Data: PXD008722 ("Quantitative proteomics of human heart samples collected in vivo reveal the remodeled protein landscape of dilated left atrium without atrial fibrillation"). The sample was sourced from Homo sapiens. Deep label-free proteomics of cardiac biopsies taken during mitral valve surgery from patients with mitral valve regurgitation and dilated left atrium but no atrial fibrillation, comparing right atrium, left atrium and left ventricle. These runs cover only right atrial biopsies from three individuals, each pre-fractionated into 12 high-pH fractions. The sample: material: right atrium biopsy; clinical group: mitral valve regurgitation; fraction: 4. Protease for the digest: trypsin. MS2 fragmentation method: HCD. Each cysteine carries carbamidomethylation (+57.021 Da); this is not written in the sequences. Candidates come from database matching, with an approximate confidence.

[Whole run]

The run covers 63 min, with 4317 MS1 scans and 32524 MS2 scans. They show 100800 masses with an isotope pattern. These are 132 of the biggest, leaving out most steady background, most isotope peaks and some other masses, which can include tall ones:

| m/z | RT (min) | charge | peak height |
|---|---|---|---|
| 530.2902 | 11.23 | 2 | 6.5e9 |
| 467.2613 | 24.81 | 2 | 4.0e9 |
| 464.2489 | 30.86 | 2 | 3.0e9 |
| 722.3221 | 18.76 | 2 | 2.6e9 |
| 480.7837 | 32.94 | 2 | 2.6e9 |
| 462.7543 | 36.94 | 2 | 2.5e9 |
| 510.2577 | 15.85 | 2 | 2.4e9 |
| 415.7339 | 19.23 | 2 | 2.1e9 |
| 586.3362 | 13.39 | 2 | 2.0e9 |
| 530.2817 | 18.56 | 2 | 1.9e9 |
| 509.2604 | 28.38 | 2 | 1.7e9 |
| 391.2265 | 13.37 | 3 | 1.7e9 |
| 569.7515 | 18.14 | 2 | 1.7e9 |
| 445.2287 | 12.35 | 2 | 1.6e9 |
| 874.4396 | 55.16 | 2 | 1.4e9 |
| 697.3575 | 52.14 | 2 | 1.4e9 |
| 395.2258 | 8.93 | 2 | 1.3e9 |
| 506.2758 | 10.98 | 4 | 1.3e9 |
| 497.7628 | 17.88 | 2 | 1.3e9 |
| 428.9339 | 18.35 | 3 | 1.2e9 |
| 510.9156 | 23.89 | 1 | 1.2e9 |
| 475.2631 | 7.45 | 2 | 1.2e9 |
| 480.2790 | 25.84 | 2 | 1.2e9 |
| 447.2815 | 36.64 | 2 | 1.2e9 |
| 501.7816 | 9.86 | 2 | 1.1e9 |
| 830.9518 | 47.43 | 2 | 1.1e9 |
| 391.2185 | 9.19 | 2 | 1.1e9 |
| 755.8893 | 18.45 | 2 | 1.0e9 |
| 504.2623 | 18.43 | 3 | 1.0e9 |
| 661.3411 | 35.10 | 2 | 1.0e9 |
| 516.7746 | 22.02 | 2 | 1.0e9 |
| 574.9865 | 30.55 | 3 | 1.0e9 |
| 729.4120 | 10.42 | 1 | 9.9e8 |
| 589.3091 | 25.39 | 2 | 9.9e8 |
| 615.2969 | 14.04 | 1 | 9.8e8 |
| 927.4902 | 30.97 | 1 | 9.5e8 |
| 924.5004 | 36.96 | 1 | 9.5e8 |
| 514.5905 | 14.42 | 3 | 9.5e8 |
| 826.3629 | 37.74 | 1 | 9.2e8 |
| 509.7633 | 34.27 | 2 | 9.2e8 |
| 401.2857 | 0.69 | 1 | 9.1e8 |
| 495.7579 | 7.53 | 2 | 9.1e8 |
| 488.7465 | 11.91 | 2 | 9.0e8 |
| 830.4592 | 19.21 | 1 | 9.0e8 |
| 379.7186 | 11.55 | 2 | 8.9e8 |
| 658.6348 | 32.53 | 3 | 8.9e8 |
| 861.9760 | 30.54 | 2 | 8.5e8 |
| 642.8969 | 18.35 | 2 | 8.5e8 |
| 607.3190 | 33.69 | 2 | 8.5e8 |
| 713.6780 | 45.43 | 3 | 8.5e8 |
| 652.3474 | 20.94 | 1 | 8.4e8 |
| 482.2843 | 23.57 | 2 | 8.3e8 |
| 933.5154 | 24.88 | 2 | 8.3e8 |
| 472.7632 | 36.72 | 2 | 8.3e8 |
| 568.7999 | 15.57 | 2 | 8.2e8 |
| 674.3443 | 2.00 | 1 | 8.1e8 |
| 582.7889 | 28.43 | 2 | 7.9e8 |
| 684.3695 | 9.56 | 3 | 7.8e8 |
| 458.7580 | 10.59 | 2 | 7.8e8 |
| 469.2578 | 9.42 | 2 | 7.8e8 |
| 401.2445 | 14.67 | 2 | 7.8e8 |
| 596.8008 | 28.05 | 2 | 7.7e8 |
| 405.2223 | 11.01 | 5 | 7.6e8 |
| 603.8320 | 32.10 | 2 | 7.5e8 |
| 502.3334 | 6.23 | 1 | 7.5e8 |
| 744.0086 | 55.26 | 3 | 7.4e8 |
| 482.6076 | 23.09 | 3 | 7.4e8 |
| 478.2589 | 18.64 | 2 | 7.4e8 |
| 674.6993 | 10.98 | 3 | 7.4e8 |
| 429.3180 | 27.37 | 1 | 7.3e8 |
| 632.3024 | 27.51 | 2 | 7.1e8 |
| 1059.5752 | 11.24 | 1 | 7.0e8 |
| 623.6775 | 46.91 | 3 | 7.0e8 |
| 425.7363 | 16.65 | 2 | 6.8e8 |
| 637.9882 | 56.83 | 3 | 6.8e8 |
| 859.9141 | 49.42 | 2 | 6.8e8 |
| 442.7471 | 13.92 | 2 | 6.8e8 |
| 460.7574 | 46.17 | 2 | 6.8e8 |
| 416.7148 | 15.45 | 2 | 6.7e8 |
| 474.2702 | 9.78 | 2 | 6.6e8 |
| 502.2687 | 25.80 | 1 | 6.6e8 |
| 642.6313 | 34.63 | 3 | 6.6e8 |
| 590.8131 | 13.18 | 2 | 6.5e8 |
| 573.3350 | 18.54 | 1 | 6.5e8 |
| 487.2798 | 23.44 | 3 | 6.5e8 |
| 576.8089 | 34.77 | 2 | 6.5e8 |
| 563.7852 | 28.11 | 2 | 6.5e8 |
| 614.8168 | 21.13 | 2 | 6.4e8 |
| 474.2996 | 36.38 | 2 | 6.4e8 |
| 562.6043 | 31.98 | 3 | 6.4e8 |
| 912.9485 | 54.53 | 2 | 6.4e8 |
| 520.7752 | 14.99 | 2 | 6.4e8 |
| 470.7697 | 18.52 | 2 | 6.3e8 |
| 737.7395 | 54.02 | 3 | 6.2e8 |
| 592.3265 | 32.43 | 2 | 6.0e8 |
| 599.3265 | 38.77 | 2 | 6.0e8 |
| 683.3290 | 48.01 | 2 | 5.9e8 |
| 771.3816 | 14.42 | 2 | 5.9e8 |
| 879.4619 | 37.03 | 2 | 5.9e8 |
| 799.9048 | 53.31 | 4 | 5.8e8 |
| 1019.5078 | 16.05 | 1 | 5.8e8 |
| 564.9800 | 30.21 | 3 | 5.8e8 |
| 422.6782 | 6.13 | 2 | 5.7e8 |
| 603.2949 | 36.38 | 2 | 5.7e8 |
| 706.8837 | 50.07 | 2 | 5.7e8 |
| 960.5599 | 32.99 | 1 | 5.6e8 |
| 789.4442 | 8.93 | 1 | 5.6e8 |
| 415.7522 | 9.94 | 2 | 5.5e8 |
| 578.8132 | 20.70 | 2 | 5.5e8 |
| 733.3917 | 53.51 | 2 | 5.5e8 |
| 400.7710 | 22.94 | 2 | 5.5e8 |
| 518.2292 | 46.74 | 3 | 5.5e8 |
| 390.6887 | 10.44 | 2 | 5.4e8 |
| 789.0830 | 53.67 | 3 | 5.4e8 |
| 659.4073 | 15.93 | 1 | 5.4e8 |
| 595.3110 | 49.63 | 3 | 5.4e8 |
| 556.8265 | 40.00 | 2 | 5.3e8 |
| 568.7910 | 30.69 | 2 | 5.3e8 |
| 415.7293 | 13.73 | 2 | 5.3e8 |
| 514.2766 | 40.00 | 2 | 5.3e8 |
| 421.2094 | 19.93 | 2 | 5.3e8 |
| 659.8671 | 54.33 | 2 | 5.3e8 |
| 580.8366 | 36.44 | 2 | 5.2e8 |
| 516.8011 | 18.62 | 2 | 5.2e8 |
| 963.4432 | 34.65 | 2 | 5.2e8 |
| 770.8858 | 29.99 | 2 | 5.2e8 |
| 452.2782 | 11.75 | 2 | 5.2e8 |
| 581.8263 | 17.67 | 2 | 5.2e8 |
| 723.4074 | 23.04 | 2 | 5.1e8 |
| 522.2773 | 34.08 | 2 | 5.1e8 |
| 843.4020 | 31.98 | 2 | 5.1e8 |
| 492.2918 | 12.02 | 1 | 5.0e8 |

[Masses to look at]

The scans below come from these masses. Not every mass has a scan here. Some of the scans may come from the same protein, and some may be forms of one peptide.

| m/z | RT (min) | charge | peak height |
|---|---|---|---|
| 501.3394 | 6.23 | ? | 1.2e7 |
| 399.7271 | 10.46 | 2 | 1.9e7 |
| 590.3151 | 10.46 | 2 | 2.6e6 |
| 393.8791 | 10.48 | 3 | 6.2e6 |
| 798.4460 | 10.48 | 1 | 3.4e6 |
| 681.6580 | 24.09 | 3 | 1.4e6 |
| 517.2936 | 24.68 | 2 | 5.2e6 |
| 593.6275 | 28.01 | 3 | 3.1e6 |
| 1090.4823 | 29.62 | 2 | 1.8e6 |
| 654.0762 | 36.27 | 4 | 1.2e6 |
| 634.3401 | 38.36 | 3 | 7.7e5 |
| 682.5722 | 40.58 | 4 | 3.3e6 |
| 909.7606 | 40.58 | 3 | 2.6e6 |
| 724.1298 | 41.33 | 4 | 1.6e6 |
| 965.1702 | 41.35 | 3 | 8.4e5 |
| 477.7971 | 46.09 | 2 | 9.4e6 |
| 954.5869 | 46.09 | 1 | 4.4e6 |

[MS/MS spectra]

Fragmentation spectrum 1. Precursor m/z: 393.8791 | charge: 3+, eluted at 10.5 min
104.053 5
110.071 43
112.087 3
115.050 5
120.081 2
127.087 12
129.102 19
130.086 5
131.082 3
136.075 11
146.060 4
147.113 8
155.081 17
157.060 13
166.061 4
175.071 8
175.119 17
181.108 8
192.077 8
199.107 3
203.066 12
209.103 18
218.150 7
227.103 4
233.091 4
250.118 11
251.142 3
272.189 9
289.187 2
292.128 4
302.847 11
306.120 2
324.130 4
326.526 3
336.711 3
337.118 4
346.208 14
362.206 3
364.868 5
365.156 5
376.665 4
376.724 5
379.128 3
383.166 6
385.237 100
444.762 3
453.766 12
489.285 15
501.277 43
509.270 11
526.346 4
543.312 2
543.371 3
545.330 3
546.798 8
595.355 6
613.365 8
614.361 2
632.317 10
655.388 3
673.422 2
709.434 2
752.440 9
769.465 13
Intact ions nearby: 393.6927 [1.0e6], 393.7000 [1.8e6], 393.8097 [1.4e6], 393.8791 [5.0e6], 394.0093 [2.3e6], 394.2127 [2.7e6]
Likeliest peptide: SDAHPELVRR [99%]
Ion assignments: 110.071 -> immonium H, 112.087 -> immonium R-NH3, 175.071 -> a(2), 175.119 -> y(1), 181.108 -> AH-CO internal, 199.107 -> PE-CO internal, 203.066 -> b(2), 209.103 -> AH internal, 227.103 -> PE internal, 272.189 -> y(4)++, 302.847 -> y(7)+++, 324.130 -> DAH internal, 326.526 -> y(8)+++, 336.711 -> y(5)++, 364.868 -> y(9)+++, 376.724 -> y(6)-NH3++, 385.237 -> y(6)++, 444.762 -> y(7)-H2O++, 453.766 -> y(7)++, 489.285 -> y(8)++, 526.346 -> y(4)-NH3, 543.371 -> y(4), 546.798 -> y(9)++, 595.355 -> PELVR internal, 655.388 -> y(5)-NH3, 752.440 -> y(6)-NH3, 769.465 -> y(6)

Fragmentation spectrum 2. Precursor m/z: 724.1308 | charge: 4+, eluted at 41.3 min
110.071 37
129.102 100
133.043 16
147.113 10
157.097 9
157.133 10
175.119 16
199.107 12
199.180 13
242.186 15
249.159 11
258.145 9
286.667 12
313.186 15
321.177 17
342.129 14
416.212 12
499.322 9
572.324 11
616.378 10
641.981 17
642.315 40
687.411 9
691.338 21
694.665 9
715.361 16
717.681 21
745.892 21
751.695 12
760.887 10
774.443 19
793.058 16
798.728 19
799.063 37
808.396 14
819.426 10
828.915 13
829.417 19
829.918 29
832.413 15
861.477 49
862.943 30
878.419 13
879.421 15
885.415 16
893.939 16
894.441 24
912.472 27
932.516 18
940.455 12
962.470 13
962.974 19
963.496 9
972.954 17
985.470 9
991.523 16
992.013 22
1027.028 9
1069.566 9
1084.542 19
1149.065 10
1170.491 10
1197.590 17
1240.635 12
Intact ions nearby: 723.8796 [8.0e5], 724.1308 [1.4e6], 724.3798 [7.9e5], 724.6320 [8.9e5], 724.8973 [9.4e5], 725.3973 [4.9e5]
Likeliest peptide: LKGVTPEDAGTVSFHLGNHASSAQLTVR with an M+1 precursor [99%]
Ion assignments: 110.071 -> immonium H, 175.119 -> y(1), 242.186 -> b(2), 258.145 -> GVT internal, 313.186 -> AQL internal, 342.129 -> PED internal, 499.322 -> b(5), 616.378 -> y(5), 687.411 -> y(6), 745.892 -> y(14)++, 774.443 -> y(7), 798.728 -> y(23)+++, 799.063 -> y(23)+++ 13C, 819.426 -> y(15)++, 832.413 -> y(24)+++, 861.477 -> y(8), 862.943 -> y(16)++, 912.472 -> b(18)++, 932.516 -> y(9), 1027.028 -> y(20)++, 1084.542 -> y(21)++, 1149.065 -> y(22)++, 1197.590 -> y(23)++, 1240.635 -> y(12)

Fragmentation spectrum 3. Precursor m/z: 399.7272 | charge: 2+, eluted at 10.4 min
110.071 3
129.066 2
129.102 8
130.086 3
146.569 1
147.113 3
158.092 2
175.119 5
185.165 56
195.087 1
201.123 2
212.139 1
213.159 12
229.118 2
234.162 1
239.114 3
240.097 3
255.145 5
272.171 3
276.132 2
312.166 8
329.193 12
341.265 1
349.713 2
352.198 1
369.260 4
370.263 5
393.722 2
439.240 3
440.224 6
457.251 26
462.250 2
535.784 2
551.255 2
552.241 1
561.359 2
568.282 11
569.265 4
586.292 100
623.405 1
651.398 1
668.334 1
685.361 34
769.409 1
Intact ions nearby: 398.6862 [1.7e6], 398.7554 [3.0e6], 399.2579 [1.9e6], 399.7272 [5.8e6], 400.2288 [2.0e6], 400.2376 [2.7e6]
Likeliest peptide: LVEQGPR [99%]
Ion assignments: 158.092 -> y(1)-NH3, 175.119 -> y(1), 185.165 -> a(2), 201.123 -> VE-CO internal, 213.159 -> b(2), 229.118 -> VE internal, 255.145 -> y(2)-NH3, 272.171 -> y(2), 312.166 -> y(3)-NH3, 329.193 -> y(3), 439.240 -> y(4)-H2O, 440.224 -> y(4)-NH3, 457.251 -> y(4), 568.282 -> y(5)-H2O, 569.265 -> y(5)-NH3, 586.292 -> y(5), 668.334 -> y(6)-NH3, 685.361 -> y(6)

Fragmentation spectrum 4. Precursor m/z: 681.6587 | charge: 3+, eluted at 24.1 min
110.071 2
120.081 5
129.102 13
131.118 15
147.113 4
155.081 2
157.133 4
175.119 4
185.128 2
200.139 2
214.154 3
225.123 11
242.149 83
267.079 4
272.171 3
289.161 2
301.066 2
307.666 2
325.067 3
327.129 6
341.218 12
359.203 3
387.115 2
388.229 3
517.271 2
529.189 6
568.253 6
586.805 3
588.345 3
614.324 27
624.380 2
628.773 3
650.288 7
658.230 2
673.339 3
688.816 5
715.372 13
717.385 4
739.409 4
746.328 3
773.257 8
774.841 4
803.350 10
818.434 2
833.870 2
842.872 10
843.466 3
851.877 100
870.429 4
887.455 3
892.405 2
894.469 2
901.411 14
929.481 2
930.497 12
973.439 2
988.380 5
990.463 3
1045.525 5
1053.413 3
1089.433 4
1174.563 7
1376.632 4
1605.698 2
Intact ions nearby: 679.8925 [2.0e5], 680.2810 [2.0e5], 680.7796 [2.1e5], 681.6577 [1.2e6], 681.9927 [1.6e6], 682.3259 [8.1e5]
Likeliest peptide: LQVPGGDSDEDSKTPSASPR [99%]
Ion assignments: 155.081 -> PG internal, 175.119 -> y(1), 214.154 -> a(2), 225.123 -> b(2)-NH3, 242.149 -> b(2), 272.171 -> y(2), 307.666 -> y(6)++, 327.129 -> PGGD internal, 341.218 -> b(3), 359.203 -> y(3), 517.271 -> y(5), 529.189 -> PGGDSD internal, 568.253 -> y(17)+++, 614.324 -> y(6), 688.816 -> y(13)++, 715.372 -> y(7), 746.328 -> y(14)++, 774.841 -> y(15)++, 803.350 -> y(16)++, 843.466 -> y(8), 851.877 -> y(17)++, 892.405 -> y(18)-H2O++, 901.411 -> y(18)++, 930.497 -> y(9), 1045.525 -> y(10), 1174.563 -> y(11), 1376.632 -> y(13), 1605.698 -> y(16)

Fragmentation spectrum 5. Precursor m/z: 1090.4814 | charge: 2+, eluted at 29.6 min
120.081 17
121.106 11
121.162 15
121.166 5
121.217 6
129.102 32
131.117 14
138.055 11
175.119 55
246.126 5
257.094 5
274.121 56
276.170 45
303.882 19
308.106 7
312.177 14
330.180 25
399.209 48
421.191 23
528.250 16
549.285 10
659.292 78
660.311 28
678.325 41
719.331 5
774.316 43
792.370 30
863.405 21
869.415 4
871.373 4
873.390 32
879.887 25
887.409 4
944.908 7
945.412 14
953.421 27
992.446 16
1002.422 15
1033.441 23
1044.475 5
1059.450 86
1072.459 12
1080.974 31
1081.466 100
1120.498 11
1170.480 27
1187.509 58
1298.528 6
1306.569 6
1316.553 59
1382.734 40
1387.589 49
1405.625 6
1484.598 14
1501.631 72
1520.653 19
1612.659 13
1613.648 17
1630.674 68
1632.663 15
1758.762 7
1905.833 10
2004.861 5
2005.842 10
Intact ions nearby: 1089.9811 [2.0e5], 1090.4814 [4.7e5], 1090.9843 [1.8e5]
Likeliest peptide: LCFKENAEQGEVDMESHR with an M+1 precursor [99%]
Ion assignments: 120.081 -> immonium F, 175.119 -> y(1), 246.126 -> a(2), 274.121 -> b(2), 276.170 -> FK internal, 308.106 -> CF internal, 312.177 -> y(2), 399.209 -> y(3), 421.191 -> b(3), 528.250 -> y(4), 549.285 -> b(4), 659.292 -> y(5), 660.311 -> b(5)-H2O, 678.325 -> b(5), 774.316 -> y(6), 792.370 -> b(6), 863.405 -> b(7), 871.373 -> y(15)-NH3++, 873.390 -> y(7), 879.887 -> y(15)++, 944.908 -> y(16)-NH3++, 945.412 -> y(16)-NH3++ 13C, 953.421 -> y(16)++, 992.446 -> b(8), 1002.422 -> y(8), 1033.441 -> y(17)++, 1059.450 -> y(9), 1080.974 -> parent-H2O++, 1081.466 -> parent-NH3++, 1120.498 -> b(9), 1170.480 -> y(10)-NH3, 1187.509 -> y(10), 1306.569 -> b(11), 1316.553 -> y(11), 1387.589 -> y(12), 1484.598 -> y(13)-NH3, 1501.631 -> y(13), 1520.653 -> b(13), 1612.659 -> y(14)-H2O, 1613.648 -> y(14)-NH3, 1630.674 -> y(14), 1758.762 -> y(15), 1905.833 -> y(16)

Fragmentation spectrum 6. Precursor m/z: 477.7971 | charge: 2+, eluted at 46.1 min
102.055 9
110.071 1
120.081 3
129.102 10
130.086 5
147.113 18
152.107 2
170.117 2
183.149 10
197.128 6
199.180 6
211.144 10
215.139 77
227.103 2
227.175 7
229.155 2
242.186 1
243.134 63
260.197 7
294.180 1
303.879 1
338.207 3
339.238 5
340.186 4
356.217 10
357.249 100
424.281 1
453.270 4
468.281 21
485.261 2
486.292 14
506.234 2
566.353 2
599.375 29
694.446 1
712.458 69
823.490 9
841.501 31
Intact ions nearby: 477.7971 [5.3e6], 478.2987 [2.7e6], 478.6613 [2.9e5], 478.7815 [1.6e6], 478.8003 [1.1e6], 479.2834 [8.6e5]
Likeliest peptide: LEILEPLK [99%]
Ion assignments: 102.055 -> immonium E, 129.102 -> y(1)-H2O, 130.086 -> y(1)-NH3, 147.113 -> y(1), 183.149 -> PL-CO internal, 199.180 -> IL-CO internal, 211.144 -> PL internal, 215.139 -> a(2), 227.103 -> EP internal, 227.175 -> IL internal, 242.186 -> y(2)-H2O, 243.134 -> b(2), 260.197 -> y(2), 338.207 -> b(3)-H2O, 339.238 -> y(3)-H2O, 340.186 -> LEP internal, 356.217 -> b(3), 357.249 -> y(3), 453.270 -> ILEP internal, 468.281 -> y(4)-H2O, 485.261 -> EILE internal, 486.292 -> y(4), 599.375 -> y(5), 694.446 -> y(6)-H2O, 712.458 -> y(6), 823.490 -> y(7)-H2O, 841.501 -> y(7)

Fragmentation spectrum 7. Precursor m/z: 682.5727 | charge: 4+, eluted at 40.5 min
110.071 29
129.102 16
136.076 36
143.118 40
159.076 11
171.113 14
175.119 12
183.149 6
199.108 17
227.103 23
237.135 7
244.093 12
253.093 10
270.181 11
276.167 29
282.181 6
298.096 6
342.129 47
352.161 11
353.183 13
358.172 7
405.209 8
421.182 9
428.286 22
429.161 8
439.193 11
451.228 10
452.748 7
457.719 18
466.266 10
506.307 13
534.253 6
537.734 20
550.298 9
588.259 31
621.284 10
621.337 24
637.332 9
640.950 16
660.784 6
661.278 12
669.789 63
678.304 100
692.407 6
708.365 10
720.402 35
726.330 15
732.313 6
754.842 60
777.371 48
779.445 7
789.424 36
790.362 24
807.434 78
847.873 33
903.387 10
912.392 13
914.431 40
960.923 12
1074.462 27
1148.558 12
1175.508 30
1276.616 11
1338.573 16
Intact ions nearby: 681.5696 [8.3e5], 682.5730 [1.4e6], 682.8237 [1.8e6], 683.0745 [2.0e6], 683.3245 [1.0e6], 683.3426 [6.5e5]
Likeliest peptide: GLVVHDVSPEDAGLYTCHVGSEETR [99%]
Ion assignments: 110.071 -> immonium H, 136.076 -> immonium Y, 143.118 -> a(2), 171.113 -> b(2), 175.119 -> y(1), 199.108 -> PE-CO internal, 227.103 -> PE internal, 237.135 -> VH internal, 244.093 -> DAG internal, 253.093 -> HD internal, 270.181 -> b(3), 276.167 -> y(2), 298.096 -> CH internal, 342.129 -> PED internal, 352.161 -> VHD internal, 405.209 -> y(3), 429.161 -> SPED internal, 439.193 -> HDVS internal, 451.228 -> VVHD internal, 452.748 -> b(9)++, 457.719 -> y(8)++, 506.307 -> b(5), 534.253 -> y(4), 537.734 -> y(9)++, 588.259 -> y(10)++, 621.284 -> y(5), 621.337 -> b(6), 640.950 -> y(17)+++, 660.784 -> y(11)-H2O++, 661.278 -> y(6)-NH3, 669.789 -> y(11)++, 678.304 -> y(6), 692.407 -> a(7), 720.402 -> b(7), 726.330 -> y(12)++, 754.842 -> y(13)++, 777.371 -> y(7), 779.445 -> a(8), 789.424 -> b(8)-H2O, 790.362 -> y(14)++, 807.434 -> b(8), 847.873 -> y(15)++, 903.387 -> y(16)-H2O++, 912.392 -> y(16)++, 914.431 -> y(8), 960.923 -> y(17)++, 1074.462 -> y(9), 1148.558 -> b(11), 1175.508 -> y(10), 1276.616 -> b(13), 1338.573 -> y(11)

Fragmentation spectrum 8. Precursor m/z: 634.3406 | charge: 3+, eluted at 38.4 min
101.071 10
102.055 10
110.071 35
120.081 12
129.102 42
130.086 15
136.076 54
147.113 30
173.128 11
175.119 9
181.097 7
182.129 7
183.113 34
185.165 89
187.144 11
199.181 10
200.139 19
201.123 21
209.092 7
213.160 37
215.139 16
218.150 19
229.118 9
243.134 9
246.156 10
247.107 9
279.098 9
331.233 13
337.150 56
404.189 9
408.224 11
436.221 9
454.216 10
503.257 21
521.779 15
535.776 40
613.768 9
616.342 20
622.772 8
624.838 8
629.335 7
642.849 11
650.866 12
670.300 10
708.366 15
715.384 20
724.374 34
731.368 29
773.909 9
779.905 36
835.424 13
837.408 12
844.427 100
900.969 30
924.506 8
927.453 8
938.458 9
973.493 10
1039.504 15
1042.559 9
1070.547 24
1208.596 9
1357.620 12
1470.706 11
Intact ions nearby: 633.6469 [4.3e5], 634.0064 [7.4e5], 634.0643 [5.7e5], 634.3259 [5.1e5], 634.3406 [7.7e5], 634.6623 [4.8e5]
Likeliest peptide: VLEEEAAREEQATLLAK with an M+1 precursor [99%]
Ion assignments: 101.071 -> immonium Q, 102.055 -> immonium E, 129.102 -> y(1)-H2O, 130.086 -> y(1)-NH3, 147.113 -> y(1), 185.165 -> a(2), 200.139 -> y(2)-H2O, 201.123 -> y(2)-NH3, 213.160 -> b(2), 218.150 -> y(2), 331.233 -> y(3), 650.866 -> y(12)++, 715.384 -> y(13)++, 779.905 -> y(14)++, 835.424 -> y(15)-H2O++, 844.427 -> y(15)++, 900.969 -> y(16)++

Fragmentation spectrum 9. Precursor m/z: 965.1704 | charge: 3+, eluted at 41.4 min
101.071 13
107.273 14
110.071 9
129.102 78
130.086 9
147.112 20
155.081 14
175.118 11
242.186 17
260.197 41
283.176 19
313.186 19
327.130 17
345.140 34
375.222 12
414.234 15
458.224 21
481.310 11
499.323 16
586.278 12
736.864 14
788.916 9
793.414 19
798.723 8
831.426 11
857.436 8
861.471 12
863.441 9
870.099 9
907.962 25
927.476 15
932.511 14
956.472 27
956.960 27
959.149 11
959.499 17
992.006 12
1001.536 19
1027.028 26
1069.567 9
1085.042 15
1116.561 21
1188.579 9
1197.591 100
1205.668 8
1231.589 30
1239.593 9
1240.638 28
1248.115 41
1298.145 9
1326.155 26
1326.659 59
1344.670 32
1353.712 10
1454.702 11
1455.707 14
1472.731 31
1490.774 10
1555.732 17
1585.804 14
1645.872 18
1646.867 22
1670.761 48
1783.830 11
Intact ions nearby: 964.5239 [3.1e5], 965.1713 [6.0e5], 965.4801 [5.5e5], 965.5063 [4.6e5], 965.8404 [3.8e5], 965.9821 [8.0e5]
Likeliest peptide: LKGVTPEDAGTVSFHLGNHASSAQLTVR with an M+1 precursor [90%]
Ion assignments: 101.071 -> immonium Q, 110.071 -> immonium H, 175.118 -> y(1), 242.186 -> b(2), 313.186 -> AQL internal, 345.140 -> DAGT internal, 414.234 -> AQLT internal, 481.310 -> b(5)-H2O, 499.323 -> b(5), 861.471 -> y(8), 932.511 -> y(9), 959.149 -> parent-NH3+++, 1027.028 -> y(20)++, 1188.579 -> y(23)-H2O++, 1197.591 -> y(23)++, 1239.593 -> y(24)-NH3++, 1240.638 -> y(12), 1248.115 -> y(24)++, 1326.155 -> y(26)++, 1326.659 -> y(26)++ 13C, 1353.712 -> y(13), 1490.774 -> y(14)

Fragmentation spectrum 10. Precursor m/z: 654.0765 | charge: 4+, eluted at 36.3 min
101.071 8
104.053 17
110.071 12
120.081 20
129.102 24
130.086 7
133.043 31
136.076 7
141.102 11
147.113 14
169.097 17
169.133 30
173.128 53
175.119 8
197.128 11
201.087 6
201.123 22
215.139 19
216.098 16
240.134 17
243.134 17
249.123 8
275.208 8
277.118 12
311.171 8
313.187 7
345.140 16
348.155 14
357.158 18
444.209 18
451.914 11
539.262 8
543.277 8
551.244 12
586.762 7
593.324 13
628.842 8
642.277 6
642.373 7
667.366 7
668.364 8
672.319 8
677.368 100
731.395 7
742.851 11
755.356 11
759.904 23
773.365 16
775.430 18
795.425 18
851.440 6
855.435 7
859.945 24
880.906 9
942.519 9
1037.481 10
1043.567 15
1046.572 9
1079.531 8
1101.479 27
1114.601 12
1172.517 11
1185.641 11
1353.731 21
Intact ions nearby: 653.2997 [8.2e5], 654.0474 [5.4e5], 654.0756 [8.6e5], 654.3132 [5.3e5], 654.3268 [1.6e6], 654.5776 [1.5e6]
Likeliest peptide: SQEVVETMCPVPAAATSNVHMVKK [99%]
Ion assignments: 101.071 -> immonium Q, 104.053 -> immonium M, 110.071 -> immonium H, 129.102 -> y(1)-H2O, 130.086 -> y(1)-NH3, 133.043 -> immonium C(cam), 141.102 -> PA-CO internal, 147.113 -> y(1), 169.097 -> PA internal, 169.133 -> PV-CO internal, 197.128 -> PV internal, 216.098 -> b(2), 240.134 -> PAA internal, 275.208 -> y(2), 311.171 -> PAAA internal, 345.140 -> b(3), 357.158 -> CPV internal, 444.209 -> b(4), 451.914 -> y(13)+++, 543.277 -> b(5), 593.324 -> y(11)++, 628.842 -> y(12)++, 642.373 -> y(5), 668.364 -> y(13)-H2O++, 672.319 -> b(6), 677.368 -> y(13)++, 755.356 -> b(7)-H2O, 773.365 -> b(7), 775.430 -> y(15)++, 942.519 -> y(8), 1043.567 -> y(9), 1114.601 -> y(10), 1185.641 -> y(11), 1353.731 -> y(13)

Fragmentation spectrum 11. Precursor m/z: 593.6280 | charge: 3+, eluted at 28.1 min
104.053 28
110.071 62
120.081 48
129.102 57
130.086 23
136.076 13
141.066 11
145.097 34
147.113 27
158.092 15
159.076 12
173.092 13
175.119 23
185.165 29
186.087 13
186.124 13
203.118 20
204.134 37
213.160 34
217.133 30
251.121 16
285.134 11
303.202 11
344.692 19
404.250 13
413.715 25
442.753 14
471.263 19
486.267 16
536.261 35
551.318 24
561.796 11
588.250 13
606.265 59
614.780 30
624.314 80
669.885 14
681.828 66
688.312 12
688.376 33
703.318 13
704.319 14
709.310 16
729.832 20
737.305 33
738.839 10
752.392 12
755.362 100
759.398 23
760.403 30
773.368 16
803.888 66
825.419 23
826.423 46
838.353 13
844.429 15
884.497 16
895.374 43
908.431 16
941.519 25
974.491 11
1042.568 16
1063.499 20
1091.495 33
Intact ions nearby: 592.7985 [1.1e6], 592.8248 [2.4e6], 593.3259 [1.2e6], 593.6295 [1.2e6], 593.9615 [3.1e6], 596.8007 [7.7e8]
Likeliest peptide: RTCSTMTGPVHFTVGK [99%]
Ion assignments: 104.053 -> immonium M, 110.071 -> immonium H, 120.081 -> immonium F, 129.102 -> y(1)-H2O, 130.086 -> y(1)-NH3, 141.066 -> TG-H2O internal, 147.113 -> y(1), 159.076 -> TG internal, 186.124 -> y(2)-H2O, 204.134 -> y(2), 285.134 -> HF internal, 303.202 -> y(3), 344.692 -> y(6)++, 404.250 -> y(4), 442.753 -> y(8)++, 471.263 -> y(9)++, 551.318 -> y(5), 588.250 -> b(5)-H2O, 606.265 -> b(5), 614.780 -> b(11)++, 688.312 -> b(12)++, 688.376 -> y(6), 709.310 -> a(6), 729.832 -> b(13)-H2O++, 737.305 -> b(6), 738.839 -> b(13)++, 838.353 -> b(7), 884.497 -> y(8), 895.374 -> b(8), 941.519 -> y(9), 1042.568 -> y(10), 1063.499 -> a(10), 1091.495 -> b(10)

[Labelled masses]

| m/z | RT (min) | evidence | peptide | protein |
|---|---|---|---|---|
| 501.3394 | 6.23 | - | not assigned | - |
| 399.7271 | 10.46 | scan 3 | LVEQGPR | OBSCN |
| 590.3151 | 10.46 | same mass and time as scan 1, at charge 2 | SDAHPELVRR | KANK2 |
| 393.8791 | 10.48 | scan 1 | SDAHPELVRR | KANK2 |
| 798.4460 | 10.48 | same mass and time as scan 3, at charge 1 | LVEQGPR | OBSCN |
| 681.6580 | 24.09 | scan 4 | LQVPGGDSDEDSKTPSASPR | OBSCN |
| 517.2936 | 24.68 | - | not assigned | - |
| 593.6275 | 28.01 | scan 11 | RTCSTMTGPVHFTVGK | OBSCN |
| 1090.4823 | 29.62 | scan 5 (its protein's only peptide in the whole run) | LCFKENAEQGEVDMESHR with an M+1 precursor | CD99 (rests on one peptide) |
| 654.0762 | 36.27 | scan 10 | SQEVVETMCPVPAAATSNVHMVKK | KANK2 |
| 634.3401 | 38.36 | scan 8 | VLEEEAAREEQATLLAK with an M+1 precursor | OBSCN |
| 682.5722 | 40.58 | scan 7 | GLVVHDVSPEDAGLYTCHVGSEETR | OBSCN |
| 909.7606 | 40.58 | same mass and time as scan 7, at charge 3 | GLVVHDVSPEDAGLYTCHVGSEETR | OBSCN |
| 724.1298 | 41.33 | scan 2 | LKGVTPEDAGTVSFHLGNHASSAQLTVR with an M+1 precursor | OBSCN |
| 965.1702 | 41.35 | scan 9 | LKGVTPEDAGTVSFHLGNHASSAQLTVR with an M+1 precursor | OBSCN |
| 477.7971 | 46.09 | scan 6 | LEILEPLK | OBSCN |
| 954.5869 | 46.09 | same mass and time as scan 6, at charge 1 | LEILEPLK | OBSCN |

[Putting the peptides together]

- Scans 1 and 10: 2 peptides of KN motif and ankyrin repeat domain-containing protein 2 (KANK2, Q63ZY3). These scans cover residues 381-404 and 634-643 of its 851 residues.
- Scans 2, 3, 4, 6, 7, 8, 9 and 11: 7 peptides of Obscurin (OBSCN, Q5VST9). These scans cover residues 2440-2455, 2702-2726, 4219-4246, 4432-4439, 5090-5096, 5556-5575 and 6923-6939 of its 7968 residues.